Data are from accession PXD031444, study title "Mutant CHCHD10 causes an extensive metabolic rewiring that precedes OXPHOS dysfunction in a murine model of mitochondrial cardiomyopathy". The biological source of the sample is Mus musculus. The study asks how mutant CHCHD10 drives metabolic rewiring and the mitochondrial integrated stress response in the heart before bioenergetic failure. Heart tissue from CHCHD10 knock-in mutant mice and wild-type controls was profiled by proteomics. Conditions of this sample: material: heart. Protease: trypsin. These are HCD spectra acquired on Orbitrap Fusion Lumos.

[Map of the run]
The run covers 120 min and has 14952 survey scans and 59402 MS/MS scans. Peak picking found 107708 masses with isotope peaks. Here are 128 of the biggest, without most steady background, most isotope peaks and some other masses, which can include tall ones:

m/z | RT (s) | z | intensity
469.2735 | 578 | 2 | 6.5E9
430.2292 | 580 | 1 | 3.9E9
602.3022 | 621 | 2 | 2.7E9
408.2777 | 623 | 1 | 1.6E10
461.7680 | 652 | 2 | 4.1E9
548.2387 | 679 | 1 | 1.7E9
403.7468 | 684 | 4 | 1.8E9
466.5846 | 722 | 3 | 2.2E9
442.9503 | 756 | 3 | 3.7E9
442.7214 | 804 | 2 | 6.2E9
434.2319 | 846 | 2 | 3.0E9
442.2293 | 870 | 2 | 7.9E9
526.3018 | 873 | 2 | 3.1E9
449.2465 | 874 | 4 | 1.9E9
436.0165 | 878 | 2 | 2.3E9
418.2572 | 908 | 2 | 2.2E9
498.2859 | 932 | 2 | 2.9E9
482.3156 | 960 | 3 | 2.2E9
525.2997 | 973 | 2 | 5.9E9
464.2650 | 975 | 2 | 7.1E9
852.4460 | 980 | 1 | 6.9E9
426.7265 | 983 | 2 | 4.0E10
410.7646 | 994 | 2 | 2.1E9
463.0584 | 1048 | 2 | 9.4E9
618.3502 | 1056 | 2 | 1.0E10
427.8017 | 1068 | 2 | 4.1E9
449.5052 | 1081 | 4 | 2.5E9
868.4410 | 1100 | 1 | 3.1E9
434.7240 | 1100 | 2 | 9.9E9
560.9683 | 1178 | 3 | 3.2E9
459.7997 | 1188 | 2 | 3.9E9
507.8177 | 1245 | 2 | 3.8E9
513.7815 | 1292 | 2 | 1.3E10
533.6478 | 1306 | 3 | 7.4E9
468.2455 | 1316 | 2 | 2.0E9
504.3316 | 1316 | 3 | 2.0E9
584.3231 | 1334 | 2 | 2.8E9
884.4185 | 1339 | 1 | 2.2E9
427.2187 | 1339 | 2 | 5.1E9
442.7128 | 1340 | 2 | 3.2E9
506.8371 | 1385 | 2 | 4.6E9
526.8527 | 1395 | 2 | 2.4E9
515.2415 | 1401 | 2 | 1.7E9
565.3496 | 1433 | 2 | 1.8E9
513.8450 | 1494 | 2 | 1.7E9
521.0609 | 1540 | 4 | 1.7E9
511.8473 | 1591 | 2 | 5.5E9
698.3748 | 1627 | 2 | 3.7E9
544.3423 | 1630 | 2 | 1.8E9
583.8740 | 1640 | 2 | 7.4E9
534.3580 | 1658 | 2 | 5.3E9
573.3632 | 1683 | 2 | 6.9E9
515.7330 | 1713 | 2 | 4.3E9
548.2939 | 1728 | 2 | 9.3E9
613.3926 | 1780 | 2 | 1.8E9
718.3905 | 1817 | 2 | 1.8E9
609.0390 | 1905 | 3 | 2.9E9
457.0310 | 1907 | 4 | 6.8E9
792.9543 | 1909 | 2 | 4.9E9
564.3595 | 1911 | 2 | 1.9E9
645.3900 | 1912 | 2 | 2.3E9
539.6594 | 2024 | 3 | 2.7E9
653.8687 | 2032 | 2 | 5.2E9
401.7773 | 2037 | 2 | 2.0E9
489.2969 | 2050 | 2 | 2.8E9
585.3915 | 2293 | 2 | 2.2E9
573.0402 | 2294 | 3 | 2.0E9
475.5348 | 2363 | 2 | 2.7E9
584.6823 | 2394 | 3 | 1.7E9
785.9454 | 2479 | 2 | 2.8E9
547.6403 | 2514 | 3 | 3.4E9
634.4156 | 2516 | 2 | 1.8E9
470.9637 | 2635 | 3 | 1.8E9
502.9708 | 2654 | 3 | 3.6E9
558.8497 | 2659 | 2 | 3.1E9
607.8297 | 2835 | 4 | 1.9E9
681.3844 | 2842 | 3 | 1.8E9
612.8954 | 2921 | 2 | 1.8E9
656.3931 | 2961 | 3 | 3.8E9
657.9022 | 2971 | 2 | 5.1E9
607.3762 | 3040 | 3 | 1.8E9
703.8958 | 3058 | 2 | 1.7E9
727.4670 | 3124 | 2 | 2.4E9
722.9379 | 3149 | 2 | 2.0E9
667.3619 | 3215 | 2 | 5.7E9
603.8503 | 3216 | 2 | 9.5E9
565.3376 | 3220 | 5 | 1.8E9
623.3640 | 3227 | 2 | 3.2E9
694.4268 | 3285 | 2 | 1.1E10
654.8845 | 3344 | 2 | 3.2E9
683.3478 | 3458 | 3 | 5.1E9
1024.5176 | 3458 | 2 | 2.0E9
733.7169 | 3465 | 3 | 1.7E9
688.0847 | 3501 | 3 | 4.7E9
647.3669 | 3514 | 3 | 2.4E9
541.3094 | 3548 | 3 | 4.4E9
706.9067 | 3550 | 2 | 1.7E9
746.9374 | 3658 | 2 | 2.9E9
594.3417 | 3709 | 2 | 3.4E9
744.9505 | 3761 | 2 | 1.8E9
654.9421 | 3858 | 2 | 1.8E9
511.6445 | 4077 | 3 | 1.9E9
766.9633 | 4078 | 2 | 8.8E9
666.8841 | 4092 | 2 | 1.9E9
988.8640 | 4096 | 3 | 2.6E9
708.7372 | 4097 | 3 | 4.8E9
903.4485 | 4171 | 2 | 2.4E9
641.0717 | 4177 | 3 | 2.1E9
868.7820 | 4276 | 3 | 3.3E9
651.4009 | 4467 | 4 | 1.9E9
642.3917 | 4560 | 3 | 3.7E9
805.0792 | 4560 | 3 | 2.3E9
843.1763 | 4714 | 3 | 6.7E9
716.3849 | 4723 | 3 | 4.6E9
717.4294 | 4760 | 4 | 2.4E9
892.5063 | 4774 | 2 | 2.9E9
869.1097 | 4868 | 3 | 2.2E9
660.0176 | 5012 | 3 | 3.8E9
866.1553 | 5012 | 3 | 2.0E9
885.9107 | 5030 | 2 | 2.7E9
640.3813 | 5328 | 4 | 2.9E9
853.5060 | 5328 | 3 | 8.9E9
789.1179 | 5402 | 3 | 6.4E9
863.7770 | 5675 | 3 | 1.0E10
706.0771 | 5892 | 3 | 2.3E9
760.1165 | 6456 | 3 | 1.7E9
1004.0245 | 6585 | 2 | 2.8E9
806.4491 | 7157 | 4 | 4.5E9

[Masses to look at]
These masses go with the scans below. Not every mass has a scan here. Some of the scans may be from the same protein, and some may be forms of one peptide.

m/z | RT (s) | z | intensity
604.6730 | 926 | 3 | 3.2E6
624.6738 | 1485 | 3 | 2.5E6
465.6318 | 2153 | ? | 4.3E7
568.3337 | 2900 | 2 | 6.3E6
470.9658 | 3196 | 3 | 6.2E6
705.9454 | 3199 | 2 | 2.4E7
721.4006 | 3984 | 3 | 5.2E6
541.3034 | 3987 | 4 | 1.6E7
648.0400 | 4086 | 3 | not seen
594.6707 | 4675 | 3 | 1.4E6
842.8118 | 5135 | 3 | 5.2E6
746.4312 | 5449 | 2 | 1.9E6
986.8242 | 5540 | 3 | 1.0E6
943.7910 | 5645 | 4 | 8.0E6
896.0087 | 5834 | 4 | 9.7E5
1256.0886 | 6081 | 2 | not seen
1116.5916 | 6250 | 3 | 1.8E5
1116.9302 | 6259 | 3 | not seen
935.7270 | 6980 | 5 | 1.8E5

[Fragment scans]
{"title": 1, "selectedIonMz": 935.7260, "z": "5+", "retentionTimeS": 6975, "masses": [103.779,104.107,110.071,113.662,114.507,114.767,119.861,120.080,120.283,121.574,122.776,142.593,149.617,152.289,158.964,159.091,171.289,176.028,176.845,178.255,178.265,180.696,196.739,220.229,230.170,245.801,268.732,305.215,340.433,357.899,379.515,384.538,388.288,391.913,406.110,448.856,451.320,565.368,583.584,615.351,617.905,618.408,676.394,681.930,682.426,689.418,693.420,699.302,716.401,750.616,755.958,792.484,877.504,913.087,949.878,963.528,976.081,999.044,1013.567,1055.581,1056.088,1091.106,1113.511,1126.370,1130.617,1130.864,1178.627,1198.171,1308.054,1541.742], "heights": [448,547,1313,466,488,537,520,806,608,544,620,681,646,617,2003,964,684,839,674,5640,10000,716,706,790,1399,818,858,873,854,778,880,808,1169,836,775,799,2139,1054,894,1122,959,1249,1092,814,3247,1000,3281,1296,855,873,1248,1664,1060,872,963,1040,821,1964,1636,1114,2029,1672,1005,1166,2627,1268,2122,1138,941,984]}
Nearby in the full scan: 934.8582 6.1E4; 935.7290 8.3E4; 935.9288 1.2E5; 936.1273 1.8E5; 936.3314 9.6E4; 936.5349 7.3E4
Peak assignments: 451.320 is y1 +K[TMTpro], 565.368 is y2 +N, 693.420 is y3 +Q, 792.484 is y4 +V, 1013.567 is y12++, 1198.171 is y15++ +LQQ, 689.418 is b4, 617.905 is b6++ +LK[TMTpro], 682.426 is b7++ +E, 755.958 is b8++ +F, 877.504 is b10++ +NE, 963.528 is b12++ +DG, 999.044 is b13++ +A, 1055.581 is b14++ +L, 1091.106 is b15++ +A, 676.394 is y3-NH3, 110.071 is imm. H, 120.080 is imm. F, 305.215 is intact tag, 618.408 is b6++ isotope, 1056.088 is b14++ isotope
Sequence: [TMTpro]-AIEALK[TMTpro]EFNEDGALAVLQQFK[TMTpro]DSDLSHVQNK[TMTpro]
Posterior probability: 0.99
Next best: none in contention
Source protein: Heterogeneous nuclear ribonucleoprotein Q (Syncrip, Q7TMK9)

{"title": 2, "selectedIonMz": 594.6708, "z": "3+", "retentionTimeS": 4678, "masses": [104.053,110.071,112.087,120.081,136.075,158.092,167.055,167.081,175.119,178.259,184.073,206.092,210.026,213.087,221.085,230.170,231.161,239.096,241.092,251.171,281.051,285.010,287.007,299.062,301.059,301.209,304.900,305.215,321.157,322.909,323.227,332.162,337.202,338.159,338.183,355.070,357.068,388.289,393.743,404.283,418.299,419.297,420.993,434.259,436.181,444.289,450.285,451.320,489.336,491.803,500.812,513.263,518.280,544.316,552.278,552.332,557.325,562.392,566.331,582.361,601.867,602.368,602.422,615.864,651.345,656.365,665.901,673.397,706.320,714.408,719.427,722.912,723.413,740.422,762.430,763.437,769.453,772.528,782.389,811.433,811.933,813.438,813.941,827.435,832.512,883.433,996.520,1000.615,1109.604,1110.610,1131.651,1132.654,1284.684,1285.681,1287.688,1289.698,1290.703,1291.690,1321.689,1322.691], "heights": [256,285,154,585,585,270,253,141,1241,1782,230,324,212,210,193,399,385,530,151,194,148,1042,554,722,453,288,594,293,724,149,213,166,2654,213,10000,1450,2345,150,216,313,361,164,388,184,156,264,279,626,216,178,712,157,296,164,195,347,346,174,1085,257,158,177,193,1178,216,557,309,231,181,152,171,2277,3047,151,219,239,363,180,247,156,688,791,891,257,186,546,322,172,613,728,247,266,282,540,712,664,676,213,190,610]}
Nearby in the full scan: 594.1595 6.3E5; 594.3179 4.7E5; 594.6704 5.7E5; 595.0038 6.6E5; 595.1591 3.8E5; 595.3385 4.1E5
Peak assignments: 175.119 is y1 +R, 338.183 is y2 +Y, 552.278 is y4 +VD, 651.345 is y5 +V, 782.389 is y6 +M, 883.433 is y7 +T, 996.520 is y8 +L, 1109.604 is y9 +L, 1321.689 is y11 +PD, 231.161 is b1++ +[TMTpro]-R, 673.397 is b3 +PD, 337.202 is b3++, 393.743 is b4++ +L, 450.285 is b5++ +L, 1000.615 is b6 +T, 500.812 is b6++, 1131.651 is b7 +M, 566.331 is b7++, 615.864 is b8++ +V, 722.912 is b10++ +VD, 158.092 is y1-NH3, 321.157 is y2-NH3, 436.181 is y3-NH3, 656.365 is b3-NH3, 769.453 is b4-NH3, 491.803 is b6-H2O++, 557.325 is b7-H2O++, 213.087 is int(PD), 332.162 is int(TMV), 104.053 is imm. M, 112.087 is imm. R-NH3, 136.075 is imm. Y, 305.215 is intact tag, 723.413 is b10++ isotope, 1110.610 is y9 isotope, 1132.654 is b7 isotope
Sequence: [TMTpro]-RPDLLTMVVDYR
Posterior probability: 0.99
Next best: none in contention
Source protein: Astrocytic phosphoprotein PEA-15 (Pea15, Q62048)

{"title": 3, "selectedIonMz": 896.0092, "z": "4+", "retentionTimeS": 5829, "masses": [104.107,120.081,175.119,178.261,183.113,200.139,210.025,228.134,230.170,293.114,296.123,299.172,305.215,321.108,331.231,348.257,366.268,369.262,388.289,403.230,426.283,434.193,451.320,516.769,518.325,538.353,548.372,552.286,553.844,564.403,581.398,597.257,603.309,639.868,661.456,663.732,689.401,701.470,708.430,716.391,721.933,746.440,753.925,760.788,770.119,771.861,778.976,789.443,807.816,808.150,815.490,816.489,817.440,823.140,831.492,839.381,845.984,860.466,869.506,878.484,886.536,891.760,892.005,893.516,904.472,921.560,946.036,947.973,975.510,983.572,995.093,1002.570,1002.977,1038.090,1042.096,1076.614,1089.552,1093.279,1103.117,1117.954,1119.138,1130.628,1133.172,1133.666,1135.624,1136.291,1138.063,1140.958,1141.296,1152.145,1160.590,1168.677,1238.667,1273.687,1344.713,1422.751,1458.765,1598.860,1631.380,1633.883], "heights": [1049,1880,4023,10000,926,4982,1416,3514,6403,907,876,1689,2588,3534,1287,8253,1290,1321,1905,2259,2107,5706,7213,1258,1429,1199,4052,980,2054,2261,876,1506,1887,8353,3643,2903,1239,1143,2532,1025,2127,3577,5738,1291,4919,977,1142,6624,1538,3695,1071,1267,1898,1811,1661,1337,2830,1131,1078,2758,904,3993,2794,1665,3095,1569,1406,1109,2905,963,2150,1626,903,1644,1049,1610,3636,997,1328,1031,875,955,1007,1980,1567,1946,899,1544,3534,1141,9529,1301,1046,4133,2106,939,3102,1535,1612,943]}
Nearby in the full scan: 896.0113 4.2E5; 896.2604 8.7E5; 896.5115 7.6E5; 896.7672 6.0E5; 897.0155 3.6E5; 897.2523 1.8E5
Peak assignments: 175.119 is y1 +R, 403.230 is y3 +VE, 603.309 is y5 +AE, 716.391 is y6 +L, 817.440 is y7 +T, 904.472 is y8 +S, 975.510 is y9 +A, 1089.552 is y10 +N, 1160.590 is y11 +A, 1273.687 is y12 +I, 1344.713 is y13 +A, 1458.765 is y14 +N, 946.036 is y15++ +K[TMTpro], 1002.570 is y16++ +I, 1038.090 is y17++ +A, 1152.145 is y19++ +VE, 1422.751 is y26++, 369.262 is b1++ +[TMTpro]-K[TMTpro], 426.283 is b3++ +GG, 518.325 is b5++ +PS, 553.844 is b6++ +A, 639.868 is b8++ +GD, 689.401 is b9++ +V, 753.925 is b10++ +E, 789.443 is b11++ +A, 845.984 is b12++ +I, 708.430 is b13+++ +K[TMTpro], 746.440 is b14+++ +N, 770.119 is b15+++ +A, 807.816 is b16+++ +I, 831.492 is b17+++ +A, 869.506 is b18+++ +N, 1093.279 is b25+++, 1136.291 is b26+++ +E, 891.760 is parent-NH3++++, 299.172 is int(NAI), 305.215 is intact tag, 808.150 is b16+++ isotope, 892.005 is parent-NH3++++ isotope
Sequence: [TMTpro]-K[TMTpro]GGPSAGDVEAIK[TMTpro]NAIANASTLAEVER
Posterior probability: 0.99
Next best: none in contention
Source protein: U2 small nuclear ribonucleoprotein A' (Snrpa1, P57784)

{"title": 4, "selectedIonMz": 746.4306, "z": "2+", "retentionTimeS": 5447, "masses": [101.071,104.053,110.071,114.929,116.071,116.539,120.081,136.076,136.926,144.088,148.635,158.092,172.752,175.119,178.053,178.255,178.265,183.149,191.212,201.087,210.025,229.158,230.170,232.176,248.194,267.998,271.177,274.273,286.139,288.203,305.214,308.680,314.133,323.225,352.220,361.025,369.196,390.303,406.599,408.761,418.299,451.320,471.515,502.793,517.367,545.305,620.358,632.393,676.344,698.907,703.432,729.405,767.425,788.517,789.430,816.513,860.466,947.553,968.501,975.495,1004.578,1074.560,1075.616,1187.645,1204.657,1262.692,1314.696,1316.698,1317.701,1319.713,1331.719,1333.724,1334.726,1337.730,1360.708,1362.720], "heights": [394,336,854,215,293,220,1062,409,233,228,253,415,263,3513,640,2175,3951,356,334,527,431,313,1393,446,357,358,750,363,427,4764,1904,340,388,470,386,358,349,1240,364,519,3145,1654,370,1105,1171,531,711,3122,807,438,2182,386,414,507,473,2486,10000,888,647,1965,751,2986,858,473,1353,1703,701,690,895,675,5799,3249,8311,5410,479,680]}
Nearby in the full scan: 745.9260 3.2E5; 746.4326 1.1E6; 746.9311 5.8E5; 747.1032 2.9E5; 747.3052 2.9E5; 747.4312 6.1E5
Peak assignments: 175.119 is y1 +R, 288.203 is y2 +I, 545.305 is y5 +GAE, 676.344 is y6 +M, 789.430 is y7 +L, 860.466 is y8 +A, 975.495 is y9 +D, 1074.560 is y10 +V, 418.299 is b1 +[TMTpro]-L, 517.367 is b2 +V, 632.393 is b3 +D, 703.432 is b4 +A, 816.513 is b5 +L, 947.553 is b6 +M, 1004.578 is b7 +G, 1075.616 is b8 +A, 1204.657 is b9 +E, 158.092 is y1-NH3, 271.177 is y2-NH3, 390.303 is a1, 788.517 is a5, 201.087 is int(AE), 286.139 is int(VDA), 104.053 is imm. M, 305.214 is intact tag
Sequence: [TMTpro]-LVDALMGAEIR
Posterior probability: 0.99
Next best: none in contention
Source protein: Protein deacetylase HDAC6 (Hdac6, Q9Z2V5)

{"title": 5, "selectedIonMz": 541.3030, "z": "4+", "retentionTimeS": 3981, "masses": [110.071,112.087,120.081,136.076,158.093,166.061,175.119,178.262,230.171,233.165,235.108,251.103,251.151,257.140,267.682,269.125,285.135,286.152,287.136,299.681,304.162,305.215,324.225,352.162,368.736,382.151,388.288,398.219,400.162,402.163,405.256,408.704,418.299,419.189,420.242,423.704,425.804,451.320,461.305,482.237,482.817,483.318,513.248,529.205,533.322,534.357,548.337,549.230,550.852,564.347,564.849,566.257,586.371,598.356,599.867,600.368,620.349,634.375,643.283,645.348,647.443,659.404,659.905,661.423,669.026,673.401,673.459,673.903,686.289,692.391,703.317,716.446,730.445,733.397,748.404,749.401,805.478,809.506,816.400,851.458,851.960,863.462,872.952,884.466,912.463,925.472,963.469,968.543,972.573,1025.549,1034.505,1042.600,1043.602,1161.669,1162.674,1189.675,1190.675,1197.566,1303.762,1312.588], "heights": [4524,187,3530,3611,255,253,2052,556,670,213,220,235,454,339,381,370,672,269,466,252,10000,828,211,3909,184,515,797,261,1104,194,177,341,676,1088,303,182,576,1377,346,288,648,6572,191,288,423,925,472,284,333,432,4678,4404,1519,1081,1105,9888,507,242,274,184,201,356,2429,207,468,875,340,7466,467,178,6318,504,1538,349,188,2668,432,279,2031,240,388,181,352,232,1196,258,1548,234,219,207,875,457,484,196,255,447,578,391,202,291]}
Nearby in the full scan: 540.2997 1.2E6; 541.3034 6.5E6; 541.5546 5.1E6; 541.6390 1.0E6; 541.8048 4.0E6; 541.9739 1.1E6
Peak assignments: 175.119 is y1 +R, 304.162 is y2 +E, 419.189 is y3 +D, 566.257 is y4 +F, 703.317 is y5 +H, 352.162 is y5++, 235.108 is y5+++, 816.400 is y6 +I, 408.704 is y6++, 963.469 is y7 +F, 482.237 is y7++, 1034.505 is y8 +A, 1197.566 is y9 +Y, 1312.588 is y10 +D, 872.952 is y11++ +K[TMTpro], 418.299 is b1 +[TMTpro]-L, 425.804 is b2++ +K[TMTpro], 483.318 is b3++ +D, 564.849 is b4++ +Y, 600.368 is b5++ +A, 673.903 is b6++ +F, 730.445 is b7++ +I, 620.349 is b10+++ +HFD, 158.093 is y1-NH3, 286.152 is y2-H2O, 287.136 is y2-NH3, 402.163 is y3-NH3, 549.230 is y4-NH3, 686.289 is y5-NH3, 251.151 is int(IH), 257.140 is int(HF-CO), 285.135 is int(HF), 398.219 is int(FIH), 400.162 is int(HFD), 513.248 is int(IHFD), 529.205 is int(HFDE), 548.337 is int(K[TMTpro]D), 110.071 is imm. H, 112.087 is imm. R-NH3, 120.081 is imm. F, 136.076 is imm. Y, 305.215 is intact tag
Sequence: [TMTpro]-LK[TMTpro]DYAFIHFDER
Posterior probability: 0.99
Next best: none in contention
Source protein: Heterogeneous nuclear ribonucleoprotein Q (Syncrip, Q7TMK9)

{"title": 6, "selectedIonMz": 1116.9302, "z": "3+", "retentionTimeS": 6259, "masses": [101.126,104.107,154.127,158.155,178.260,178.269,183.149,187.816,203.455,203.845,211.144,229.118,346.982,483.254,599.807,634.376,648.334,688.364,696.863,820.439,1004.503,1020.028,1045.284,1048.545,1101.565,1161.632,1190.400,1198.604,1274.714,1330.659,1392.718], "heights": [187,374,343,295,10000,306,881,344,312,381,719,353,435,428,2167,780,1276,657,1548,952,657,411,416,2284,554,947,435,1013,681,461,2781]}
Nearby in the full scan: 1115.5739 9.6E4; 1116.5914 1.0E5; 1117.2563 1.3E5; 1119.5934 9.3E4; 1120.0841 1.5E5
Peak assignments: 688.364 is y6, 1004.503 is y9 +SQT, 1101.565 is y10 +P, 1198.604 is y11 +P, 599.807 is y11++, 648.334 is y12++ +P, 1392.718 is y13 +P, 696.863 is y13++, 634.376 is b3 +[TMTpro]-TLD, 820.439 is b5 +GE, 1048.545 is b7 +LD, 1161.632 is b8 +L, 1274.714 is b9 +L, 183.149 is int(PL-CO), 211.144 is int(PL), 229.118 is int(LD)
Sequence: [TMTpro]-TLDGELDLLEQDPLVPPPPSQTPLSTDR selected as M+1
Posterior probability: 0.90
Next best: none in contention
Source protein: Striatin-interacting proteins 2 (Strip2, Q8C9H6)

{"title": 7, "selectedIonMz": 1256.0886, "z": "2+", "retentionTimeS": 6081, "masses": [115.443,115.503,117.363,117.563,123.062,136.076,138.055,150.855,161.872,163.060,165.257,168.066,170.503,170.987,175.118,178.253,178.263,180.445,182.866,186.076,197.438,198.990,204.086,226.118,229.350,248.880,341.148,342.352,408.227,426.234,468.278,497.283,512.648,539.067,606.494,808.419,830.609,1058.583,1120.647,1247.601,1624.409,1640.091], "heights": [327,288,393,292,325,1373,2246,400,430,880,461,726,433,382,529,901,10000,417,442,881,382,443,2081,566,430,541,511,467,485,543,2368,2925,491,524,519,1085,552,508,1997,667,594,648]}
Peak assignments: none
Sequence: unassigned

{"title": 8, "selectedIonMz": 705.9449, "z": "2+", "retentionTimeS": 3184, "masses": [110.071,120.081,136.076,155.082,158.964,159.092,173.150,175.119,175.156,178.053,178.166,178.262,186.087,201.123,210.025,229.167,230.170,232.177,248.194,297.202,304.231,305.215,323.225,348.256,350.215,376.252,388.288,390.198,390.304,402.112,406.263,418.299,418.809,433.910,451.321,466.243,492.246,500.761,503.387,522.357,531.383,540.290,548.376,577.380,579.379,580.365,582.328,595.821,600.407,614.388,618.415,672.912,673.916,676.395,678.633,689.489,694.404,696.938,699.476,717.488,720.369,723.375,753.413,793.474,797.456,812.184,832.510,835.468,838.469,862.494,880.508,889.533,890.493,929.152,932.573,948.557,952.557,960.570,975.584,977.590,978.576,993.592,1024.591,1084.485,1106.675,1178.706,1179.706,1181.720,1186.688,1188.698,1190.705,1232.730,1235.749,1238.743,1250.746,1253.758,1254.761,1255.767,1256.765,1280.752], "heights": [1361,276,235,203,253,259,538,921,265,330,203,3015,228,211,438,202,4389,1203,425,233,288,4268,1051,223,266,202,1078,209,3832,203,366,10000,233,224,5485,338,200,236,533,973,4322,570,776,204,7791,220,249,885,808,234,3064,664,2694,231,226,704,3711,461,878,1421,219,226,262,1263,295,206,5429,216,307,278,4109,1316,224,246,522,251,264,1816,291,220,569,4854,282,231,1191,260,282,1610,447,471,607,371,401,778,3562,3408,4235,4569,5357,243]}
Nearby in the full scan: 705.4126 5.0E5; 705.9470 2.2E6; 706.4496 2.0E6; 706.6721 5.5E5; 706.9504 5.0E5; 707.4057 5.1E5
Peak assignments: 451.321 is y1 +K[TMTpro], 522.357 is y2 +A, 579.379 is y3 +G, 694.404 is y4 +D, 793.474 is y5 +V, 880.508 is y6 +S, 993.592 is y7 +I, 418.299 is b1 +[TMTpro]-I, 531.383 is b2 +I, 618.415 is b3 +S, 717.488 is b4 +V, 832.510 is b5 +D, 889.533 is b6 +G, 960.570 is b7 +A, 676.395 is y4-H2O, 862.494 is y6-H2O, 975.584 is y7-H2O, 600.407 is b3-H2O, 699.476 is b4-H2O, 390.304 is a1, 503.387 is a2, 689.489 is a4, 932.573 is a7, 696.938 is parent-H2O++, 201.123 is int(IS), 305.215 is intact tag
Sequence: [TMTpro]-IISVDGAK[TMTpro]
Posterior probability: 0.99
Next best: none in contention
Source protein: Homer protein homolog 2 (Homer2, Q9QWW1)

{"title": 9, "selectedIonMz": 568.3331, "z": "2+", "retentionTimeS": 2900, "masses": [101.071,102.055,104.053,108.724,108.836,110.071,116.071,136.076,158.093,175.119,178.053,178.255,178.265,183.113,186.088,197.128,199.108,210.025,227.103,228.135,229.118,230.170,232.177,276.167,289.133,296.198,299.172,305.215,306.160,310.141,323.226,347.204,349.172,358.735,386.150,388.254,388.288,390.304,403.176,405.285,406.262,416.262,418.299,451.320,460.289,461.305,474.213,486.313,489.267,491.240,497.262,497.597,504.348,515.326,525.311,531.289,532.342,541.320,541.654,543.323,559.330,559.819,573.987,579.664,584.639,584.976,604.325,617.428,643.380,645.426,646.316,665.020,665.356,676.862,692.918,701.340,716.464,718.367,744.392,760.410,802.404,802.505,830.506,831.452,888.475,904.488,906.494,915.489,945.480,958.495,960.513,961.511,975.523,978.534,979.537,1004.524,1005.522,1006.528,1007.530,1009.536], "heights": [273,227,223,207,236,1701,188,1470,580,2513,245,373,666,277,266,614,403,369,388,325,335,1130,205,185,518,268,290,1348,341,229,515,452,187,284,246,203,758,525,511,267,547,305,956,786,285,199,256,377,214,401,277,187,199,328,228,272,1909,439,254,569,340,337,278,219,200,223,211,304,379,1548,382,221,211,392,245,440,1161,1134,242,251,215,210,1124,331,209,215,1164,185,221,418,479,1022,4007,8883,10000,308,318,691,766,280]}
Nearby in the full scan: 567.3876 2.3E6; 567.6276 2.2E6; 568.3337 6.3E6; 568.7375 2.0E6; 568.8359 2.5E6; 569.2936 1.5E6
Peak assignments: 175.119 is y1 +R, 306.160 is y2 +M, 491.240 is y4 +AN, 604.325 is y5 +I, 718.367 is y6 +N, 418.299 is b1 +[TMTpro]-I, 532.342 is b2 +N, 645.426 is b3 +I, 716.464 is b4 +A, 830.506 is b5 +N, 158.093 is y1-NH3, 289.133 is y2-NH3, 403.176 is y3-NH3, 474.213 is y4-NH3, 701.340 is y6-NH3, 390.304 is a1, 504.348 is a2, 617.428 is a3, 802.505 is a5, 559.330 is parent-H2O++, 559.819 is parent-NH3++, 299.172 is int(NIA), 104.053 is imm. M, 305.215 is intact tag
Sequence: [TMTpro]-INIANMR
Posterior probability: 0.99
Next best: none in contention
Source protein: Adaptin ear-binding coat-associated protein 2 (Necap2, Q9D1J1)

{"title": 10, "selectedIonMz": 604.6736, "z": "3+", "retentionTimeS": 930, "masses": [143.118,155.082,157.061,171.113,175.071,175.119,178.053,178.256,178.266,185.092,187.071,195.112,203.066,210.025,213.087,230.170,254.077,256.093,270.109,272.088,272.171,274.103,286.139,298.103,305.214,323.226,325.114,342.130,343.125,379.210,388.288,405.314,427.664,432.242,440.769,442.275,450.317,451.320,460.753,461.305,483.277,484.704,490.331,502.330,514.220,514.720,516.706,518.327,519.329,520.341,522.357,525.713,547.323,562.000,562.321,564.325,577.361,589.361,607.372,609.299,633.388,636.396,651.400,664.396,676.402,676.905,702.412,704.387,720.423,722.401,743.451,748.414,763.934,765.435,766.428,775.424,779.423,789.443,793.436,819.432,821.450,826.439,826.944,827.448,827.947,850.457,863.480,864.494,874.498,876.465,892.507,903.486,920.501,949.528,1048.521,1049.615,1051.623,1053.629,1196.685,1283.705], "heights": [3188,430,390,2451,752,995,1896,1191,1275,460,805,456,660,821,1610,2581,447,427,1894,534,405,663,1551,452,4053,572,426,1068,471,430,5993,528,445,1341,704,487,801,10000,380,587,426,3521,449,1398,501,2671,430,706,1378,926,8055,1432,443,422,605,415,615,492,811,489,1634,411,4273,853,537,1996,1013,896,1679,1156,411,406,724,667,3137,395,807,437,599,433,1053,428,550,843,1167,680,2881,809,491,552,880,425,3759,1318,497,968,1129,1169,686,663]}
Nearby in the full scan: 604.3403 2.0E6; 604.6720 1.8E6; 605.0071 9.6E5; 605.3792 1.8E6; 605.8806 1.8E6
Peak assignments: 451.320 is y1 +K[TMTpro], 522.357 is y2 +A, 651.400 is y3 +E, 766.428 is y4 +D, 863.480 is y5 +P, 432.242 is y5++, 920.501 is y6 +G, 460.753 is y6++, 676.905 is y7++ +K[TMTpro], 720.423 is y8++ +S, 763.934 is y9++ +S, 821.450 is y10++ +D, 171.113 is b2 +VA, 286.139 is b3 +D, 892.507 is b6 +SSK[TMTpro], 949.528 is b7 +G, 633.388 is y3-H2O, 748.414 is y4-H2O, 874.498 is b6-H2O, 143.118 is a2, 155.082 is int(GP), 157.061 is int(SS-H2O), 175.071 is int(SS), 185.092 is int(PD-CO), 187.071 is int(AD), 203.066 is int(DS), 213.087 is int(PD), 256.093 is int(ADS-H2O), 270.109 is int(GPD), 274.103 is int(ADS), 342.130 is int(PDE), 490.331 is int(K[TMTpro]G), 502.330 is int(SK[TMTpro]-H2O), 520.341 is int(SK[TMTpro]), 577.361 is int(SK[TMTpro]G), 589.361 is int(SSK[TMTpro]-H2O), 607.372 is int(SSK[TMTpro]), 664.396 is int(SSK[TMTpro]G), 702.412 is int(K[TMTpro]GPD), 722.401 is int(DSSK[TMTpro]), 305.214 is intact tag
Sequence: VADSSK[TMTpro]GPDEAK[TMTpro]
Posterior probability: 0.99
Next best: none in contention
Source protein: Heterogeneous nuclear ribonucleoprotein Q (Syncrip, Q7TMK9)

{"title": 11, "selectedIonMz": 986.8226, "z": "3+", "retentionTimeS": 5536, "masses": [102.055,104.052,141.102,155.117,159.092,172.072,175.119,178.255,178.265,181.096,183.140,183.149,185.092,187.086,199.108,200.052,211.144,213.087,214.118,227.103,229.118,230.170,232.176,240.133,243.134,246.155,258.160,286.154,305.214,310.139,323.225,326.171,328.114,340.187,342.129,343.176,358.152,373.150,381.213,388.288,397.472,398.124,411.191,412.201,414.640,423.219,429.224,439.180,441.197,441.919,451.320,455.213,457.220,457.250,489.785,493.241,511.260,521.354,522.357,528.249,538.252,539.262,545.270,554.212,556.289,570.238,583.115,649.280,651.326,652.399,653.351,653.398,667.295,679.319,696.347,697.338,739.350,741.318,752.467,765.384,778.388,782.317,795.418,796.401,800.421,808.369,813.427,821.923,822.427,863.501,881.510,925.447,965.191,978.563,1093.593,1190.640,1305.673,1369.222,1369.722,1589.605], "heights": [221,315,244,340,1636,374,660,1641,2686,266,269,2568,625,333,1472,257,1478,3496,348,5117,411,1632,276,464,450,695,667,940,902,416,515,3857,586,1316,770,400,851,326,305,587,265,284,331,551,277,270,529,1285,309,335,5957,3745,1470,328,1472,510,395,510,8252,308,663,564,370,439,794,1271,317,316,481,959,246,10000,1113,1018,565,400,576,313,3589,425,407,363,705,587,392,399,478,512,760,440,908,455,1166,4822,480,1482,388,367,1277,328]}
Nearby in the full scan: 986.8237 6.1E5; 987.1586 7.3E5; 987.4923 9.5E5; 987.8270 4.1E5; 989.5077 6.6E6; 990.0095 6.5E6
Peak assignments: 451.320 is y1 +K[TMTpro], 522.357 is y2 +A, 653.398 is y3 +M, 752.467 is y4 +V, 881.510 is y5 +E, 978.563 is y6 +P, 489.785 is y6++, 1093.593 is y7 +D, 1190.640 is y8 +P, 1305.673 is y9 +D, 286.154 is b2 +VW, 343.176 is b3 +G, 457.220 is b4 +N, 556.289 is b5 +V, 813.427 is b8 +GTV, 863.501 is y5-H2O, 539.262 is b5-NH3, 696.347 is b7-H2O, 697.338 is b7-NH3, 795.418 is b8-H2O, 796.401 is b8-NH3, 925.447 is b9-NH3, 258.160 is a2, 429.224 is a4, 172.072 is int(GN), 183.149 is int(PI-CO), 185.092 is int(DP-CO), 199.108 is int(PE-CO), 211.144 is int(PI), 213.087 is int(DP), 214.118 is int(NV), 227.103 is int(PE), 229.118 is int(VE), 243.134 is int(IE), 310.139 is int(PDP), 326.171 is int(DPI), 328.114 is int(DPD), 340.187 is int(PIE), 342.129 is int(EDP), 358.152 is int(WGN), 373.150 is int(WAD), 439.180 is int(PDPE), 441.197 is int(DPEV), 455.213 is int(DPIE), 528.249 is int(PEVMA), 538.252 is int(PDPEV), 667.295 is int(PIEDPD), 102.055 is imm. E, 104.052 is imm. M, 159.092 is imm. W, 305.214 is intact tag
Sequence: VWGNVGTVEWADPIEDPDPEVMAK[TMTpro]
Posterior probability: 0.99
Next best: none in contention
Source protein: Heterogeneous nuclear ribonucleoprotein Q (Syncrip, Q7TMK9)

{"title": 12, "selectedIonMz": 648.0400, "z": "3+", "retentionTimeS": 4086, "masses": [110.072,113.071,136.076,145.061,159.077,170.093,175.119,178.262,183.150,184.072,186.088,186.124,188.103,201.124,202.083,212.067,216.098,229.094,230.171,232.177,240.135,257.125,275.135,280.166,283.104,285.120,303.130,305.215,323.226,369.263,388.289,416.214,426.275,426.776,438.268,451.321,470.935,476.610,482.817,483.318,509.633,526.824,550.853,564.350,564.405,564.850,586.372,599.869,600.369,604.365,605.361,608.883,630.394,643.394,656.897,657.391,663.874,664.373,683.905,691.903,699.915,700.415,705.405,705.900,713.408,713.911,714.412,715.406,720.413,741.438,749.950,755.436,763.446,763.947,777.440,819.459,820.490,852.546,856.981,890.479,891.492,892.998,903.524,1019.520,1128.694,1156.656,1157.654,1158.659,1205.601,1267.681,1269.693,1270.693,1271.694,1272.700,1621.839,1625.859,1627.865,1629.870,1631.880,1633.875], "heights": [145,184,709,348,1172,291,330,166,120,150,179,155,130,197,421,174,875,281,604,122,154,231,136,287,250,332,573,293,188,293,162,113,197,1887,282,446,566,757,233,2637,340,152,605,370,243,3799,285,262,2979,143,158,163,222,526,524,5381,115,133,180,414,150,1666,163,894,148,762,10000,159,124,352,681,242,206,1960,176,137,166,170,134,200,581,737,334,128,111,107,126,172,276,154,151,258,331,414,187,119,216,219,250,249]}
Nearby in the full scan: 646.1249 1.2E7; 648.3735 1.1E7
Peak assignments: 175.119 is y1 +R, 630.394 is y5, 890.479 is y7 +ME, 1019.520 is y8 +E, 1205.601 is y9 +W, 369.263 is b1++ +[TMTpro]-K[TMTpro], 526.824 is b3++ +WE, 713.408 is b6++ +MEL, 777.440 is b7++ +Q, 186.124 is y3-H2O++, 305.215 is intact tag
Sequence: [TMTpro]-K[TMTpro]WEMELQTLR
Posterior probability: 0.90
Next best: none in contention
Source protein: Homer protein homolog 2 (Homer2, Q9QWW1)

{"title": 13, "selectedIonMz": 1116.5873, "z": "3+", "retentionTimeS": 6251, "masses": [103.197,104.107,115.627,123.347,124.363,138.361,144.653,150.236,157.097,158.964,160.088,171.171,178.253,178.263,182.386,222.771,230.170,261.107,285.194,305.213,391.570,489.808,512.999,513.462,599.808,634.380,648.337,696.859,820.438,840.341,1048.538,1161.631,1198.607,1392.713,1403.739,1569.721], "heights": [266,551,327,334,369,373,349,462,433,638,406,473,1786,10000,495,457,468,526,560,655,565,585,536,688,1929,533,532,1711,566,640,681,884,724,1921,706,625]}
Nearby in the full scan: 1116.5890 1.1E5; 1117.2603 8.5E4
Peak assignments: 1198.607 is y11, 599.808 is y11++, 648.337 is y12++ +P, 1392.713 is y13 +P, 696.859 is y13++, 820.438 is b5, 1161.631 is b8 +LDL, 305.213 is intact tag
Sequence: [TMTpro]-TLDGELDLLEQDPLVPPPPSQTPLSTDR
Posterior probability: 0.90
Next best: none in contention
Source protein: Striatin-interacting proteins 2 (Strip2, Q8C9H6)

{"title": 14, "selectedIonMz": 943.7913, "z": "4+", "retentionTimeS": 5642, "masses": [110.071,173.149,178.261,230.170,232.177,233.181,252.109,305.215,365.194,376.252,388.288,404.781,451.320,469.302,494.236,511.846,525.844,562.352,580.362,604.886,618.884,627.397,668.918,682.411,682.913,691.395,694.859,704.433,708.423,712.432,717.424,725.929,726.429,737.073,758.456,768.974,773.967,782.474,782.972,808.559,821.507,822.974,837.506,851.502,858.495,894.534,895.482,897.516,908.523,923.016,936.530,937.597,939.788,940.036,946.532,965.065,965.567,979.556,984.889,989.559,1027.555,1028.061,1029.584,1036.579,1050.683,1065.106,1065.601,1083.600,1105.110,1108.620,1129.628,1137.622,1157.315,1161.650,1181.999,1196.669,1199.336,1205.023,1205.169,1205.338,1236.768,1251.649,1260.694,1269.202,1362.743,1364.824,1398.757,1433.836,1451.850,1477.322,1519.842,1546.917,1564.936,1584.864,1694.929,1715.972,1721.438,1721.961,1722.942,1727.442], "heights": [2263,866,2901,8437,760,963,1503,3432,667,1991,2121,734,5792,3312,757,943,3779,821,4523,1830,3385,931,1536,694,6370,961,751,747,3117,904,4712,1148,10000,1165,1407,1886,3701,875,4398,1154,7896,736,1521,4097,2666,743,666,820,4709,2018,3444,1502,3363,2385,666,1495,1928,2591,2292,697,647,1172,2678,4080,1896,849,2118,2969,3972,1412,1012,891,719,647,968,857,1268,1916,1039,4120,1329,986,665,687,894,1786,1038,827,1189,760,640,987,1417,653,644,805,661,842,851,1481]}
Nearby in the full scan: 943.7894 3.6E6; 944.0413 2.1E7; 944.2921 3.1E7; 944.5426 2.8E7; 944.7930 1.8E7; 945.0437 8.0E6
Peak assignments: none
Sequence: none found

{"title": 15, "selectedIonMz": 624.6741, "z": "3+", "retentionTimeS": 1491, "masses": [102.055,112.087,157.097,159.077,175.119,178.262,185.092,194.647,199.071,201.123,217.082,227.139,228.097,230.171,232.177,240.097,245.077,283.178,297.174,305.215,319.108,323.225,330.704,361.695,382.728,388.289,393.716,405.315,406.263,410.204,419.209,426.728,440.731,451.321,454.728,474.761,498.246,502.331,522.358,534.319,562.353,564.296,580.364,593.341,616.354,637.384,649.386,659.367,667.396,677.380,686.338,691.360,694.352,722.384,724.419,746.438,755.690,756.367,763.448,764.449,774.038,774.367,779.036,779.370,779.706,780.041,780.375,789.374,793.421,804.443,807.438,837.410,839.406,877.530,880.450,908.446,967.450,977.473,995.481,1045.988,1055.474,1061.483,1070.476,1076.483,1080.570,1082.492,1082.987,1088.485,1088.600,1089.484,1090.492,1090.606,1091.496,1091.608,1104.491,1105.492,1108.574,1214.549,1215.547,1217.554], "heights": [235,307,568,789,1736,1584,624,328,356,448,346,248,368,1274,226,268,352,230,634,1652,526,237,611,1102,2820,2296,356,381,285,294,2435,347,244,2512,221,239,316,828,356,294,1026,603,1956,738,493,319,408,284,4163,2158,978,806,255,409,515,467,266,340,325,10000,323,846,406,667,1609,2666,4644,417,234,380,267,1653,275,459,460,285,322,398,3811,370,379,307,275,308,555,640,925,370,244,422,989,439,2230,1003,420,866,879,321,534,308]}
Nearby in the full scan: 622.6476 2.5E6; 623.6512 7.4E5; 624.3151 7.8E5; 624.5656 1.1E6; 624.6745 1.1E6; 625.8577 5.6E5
Peak assignments: 451.321 is y1 +K[TMTpro], 580.364 is y2 +E, 667.396 is y3 +S, 764.449 is y4 +P, 382.728 is y4++, 877.530 is y5 +I, 159.077 is b2 +SA, 319.108 is b3 +C[Carbamidomethyl], 880.450 is b5 +K[TMTpro]E, 440.731 is b5++, 995.481 is b6 +D, 498.246 is b6++, 1108.574 is b7 +I, 562.353 is y2-H2O, 649.386 is y3-H2O, 746.438 is y4-H2O, 977.473 is b6-H2O, 1080.570 is a7, 659.367 is int(K[TMTpro]ED-H2O), 677.380 is int(K[TMTpro]ED), 722.384 is int(C[Carbamidomethyl]K[TMTpro]E), 793.421 is int(AC[Carbamidomethyl]K[TMTpro]E), 837.410 is int(C[Carbamidomethyl]K[TMTpro]ED), 102.055 is imm. E, 305.215 is intact tag
Sequence: SAC[Carbamidomethyl]K[TMTpro]EDIPSEK[TMTpro]
Posterior probability: 0.99
Next best: none in contention
Source protein: Astrocytic phosphoprotein PEA-15 (Pea15, Q62048)

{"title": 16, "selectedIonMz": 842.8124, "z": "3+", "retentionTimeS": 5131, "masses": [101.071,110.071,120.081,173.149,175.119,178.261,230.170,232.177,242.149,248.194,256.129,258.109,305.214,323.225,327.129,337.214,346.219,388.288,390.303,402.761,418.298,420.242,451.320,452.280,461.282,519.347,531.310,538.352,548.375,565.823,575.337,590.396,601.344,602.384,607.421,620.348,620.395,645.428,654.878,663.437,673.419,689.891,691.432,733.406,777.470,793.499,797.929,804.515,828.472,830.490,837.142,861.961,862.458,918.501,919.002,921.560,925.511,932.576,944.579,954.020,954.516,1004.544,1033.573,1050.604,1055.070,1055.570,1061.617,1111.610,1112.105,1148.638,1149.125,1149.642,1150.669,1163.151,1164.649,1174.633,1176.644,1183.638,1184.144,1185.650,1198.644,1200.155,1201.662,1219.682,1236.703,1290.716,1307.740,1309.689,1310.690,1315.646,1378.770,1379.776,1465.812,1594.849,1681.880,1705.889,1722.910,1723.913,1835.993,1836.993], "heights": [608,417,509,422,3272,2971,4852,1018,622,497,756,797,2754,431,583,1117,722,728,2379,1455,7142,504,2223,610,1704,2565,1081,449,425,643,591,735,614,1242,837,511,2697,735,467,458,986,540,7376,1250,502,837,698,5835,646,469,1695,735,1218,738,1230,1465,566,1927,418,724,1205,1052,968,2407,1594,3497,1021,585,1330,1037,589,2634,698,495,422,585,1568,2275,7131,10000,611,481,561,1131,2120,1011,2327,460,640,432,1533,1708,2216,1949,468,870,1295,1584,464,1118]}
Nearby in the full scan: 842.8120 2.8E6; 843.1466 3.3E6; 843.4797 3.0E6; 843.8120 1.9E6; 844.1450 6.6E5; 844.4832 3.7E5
Peak assignments: 175.119 is y1 +R, 607.421 is y2 +K[TMTpro], 793.499 is y3 +W, 921.560 is y4 +Q, 461.282 is y4++, 1050.604 is y5 +E, 575.337 is y6++ +V, 1236.703 is y7 +S, 1307.740 is y8 +A, 1378.770 is y9 +A, 689.891 is y9++, 1465.812 is y10 +S, 733.406 is y10++, 1594.849 is y11 +E, 797.929 is y11++, 1722.910 is y12 +Q, 861.961 is y12++, 1835.993 is y13 +L, 918.501 is y13++, 954.020 is y14++ +A, 1004.544 is y15++ +T, 1055.070 is y16++ +T, 418.298 is b1 +[TMTpro]-L, 519.347 is b2 +T, 620.395 is b3 +T, 691.432 is b4 +A, 804.515 is b5 +L, 932.576 is b6 +Q, 1061.617 is b7 +E, 1148.638 is b8 +S, 1219.682 is b9 +A, 1290.716 is b10 +A, 590.396 is y2-NH3, 1033.573 is y5-NH3, 1705.889 is y12-NH3, 602.384 is b3-H2O, 673.419 is b4-H2O, 390.303 is a1, 663.437 is a4, 837.142 is parent-NH3+++, 242.149 is int(LQ), 258.109 is int(QE), 101.071 is imm. Q, 305.214 is intact tag, 862.458 is y12++ isotope, 919.002 is y13++ isotope, 954.516 is y14++ isotope, 1055.570 is y16++ isotope, 1379.776 is y9 isotope, 1723.913 is y12 isotope
Sequence: [TMTpro]-LTTALQESAASVEQWK[TMTpro]R
Posterior probability: 0.99
Next best: none in contention
Source protein: Homer protein homolog 2 (Homer2, Q9QWW1)

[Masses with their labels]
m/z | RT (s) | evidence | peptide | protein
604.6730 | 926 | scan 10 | VADSSK[TMTpro]GPDEAK[TMTpro] | Syncrip
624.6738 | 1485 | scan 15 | SAC[Carbamidomethyl]K[TMTpro]EDIPSEK[TMTpro] | Pea15
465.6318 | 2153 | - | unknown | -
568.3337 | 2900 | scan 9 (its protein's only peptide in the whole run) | [TMTpro]-INIANMR | Necap2 (rests on one peptide)
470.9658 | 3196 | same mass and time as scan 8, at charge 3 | [TMTpro]-IISVDGAK[TMTpro] | Homer2
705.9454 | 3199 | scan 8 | [TMTpro]-IISVDGAK[TMTpro] | Homer2
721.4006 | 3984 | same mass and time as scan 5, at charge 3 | [TMTpro]-LK[TMTpro]DYAFIHFDER | Syncrip
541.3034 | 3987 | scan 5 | [TMTpro]-LK[TMTpro]DYAFIHFDER | Syncrip
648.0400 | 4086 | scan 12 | [TMTpro]-K[TMTpro]WEMELQTLR | Homer2
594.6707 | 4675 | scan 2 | [TMTpro]-RPDLLTMVVDYR | Pea15
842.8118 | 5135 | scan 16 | [TMTpro]-LTTALQESAASVEQWK[TMTpro]R | Homer2
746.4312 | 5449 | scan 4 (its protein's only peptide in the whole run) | [TMTpro]-LVDALMGAEIR | Hdac6 (rests on one peptide)
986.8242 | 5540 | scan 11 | VWGNVGTVEWADPIEDPDPEVMAK[TMTpro] | Syncrip
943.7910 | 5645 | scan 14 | unknown | -
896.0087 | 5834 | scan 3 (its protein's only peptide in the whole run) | [TMTpro]-K[TMTpro]GGPSAGDVEAIK[TMTpro]NAIANASTLAEVER | Snrpa1 (rests on one peptide)
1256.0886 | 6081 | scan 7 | unknown | -
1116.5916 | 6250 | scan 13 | [TMTpro]-TLDGELDLLEQDPLVPPPPSQTPLSTDR | Strip2
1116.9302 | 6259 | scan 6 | [TMTpro]-TLDGELDLLEQDPLVPPPPSQTPLSTDR selected as M+1 | Strip2
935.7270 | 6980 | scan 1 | [TMTpro]-AIEALK[TMTpro]EFNEDGALAVLQQFK[TMTpro]DSDLSHVQNK[TMTpro] | Syncrip

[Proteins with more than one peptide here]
- Scans 1, 5, 10 and 11: 4 peptides of Heterogeneous nuclear ribonucleoprotein Q (Syncrip, Q7TMK9). These scans cover residues 61-91, 112-123, 313-336 and 370-381 of its 623 residues.
- Scans 2 and 15: 2 peptides of Astrocytic phosphoprotein PEA-15 (Pea15, Q62048). These scans cover residues 25-35 and 72-83 of its 130 residues.
- Scans 8, 12 and 16: 3 peptides of Homer protein homolog 2 (Homer2, Q9QWW1). These scans cover residues 47-54, 182-191 and 197-213 of its 354 residues.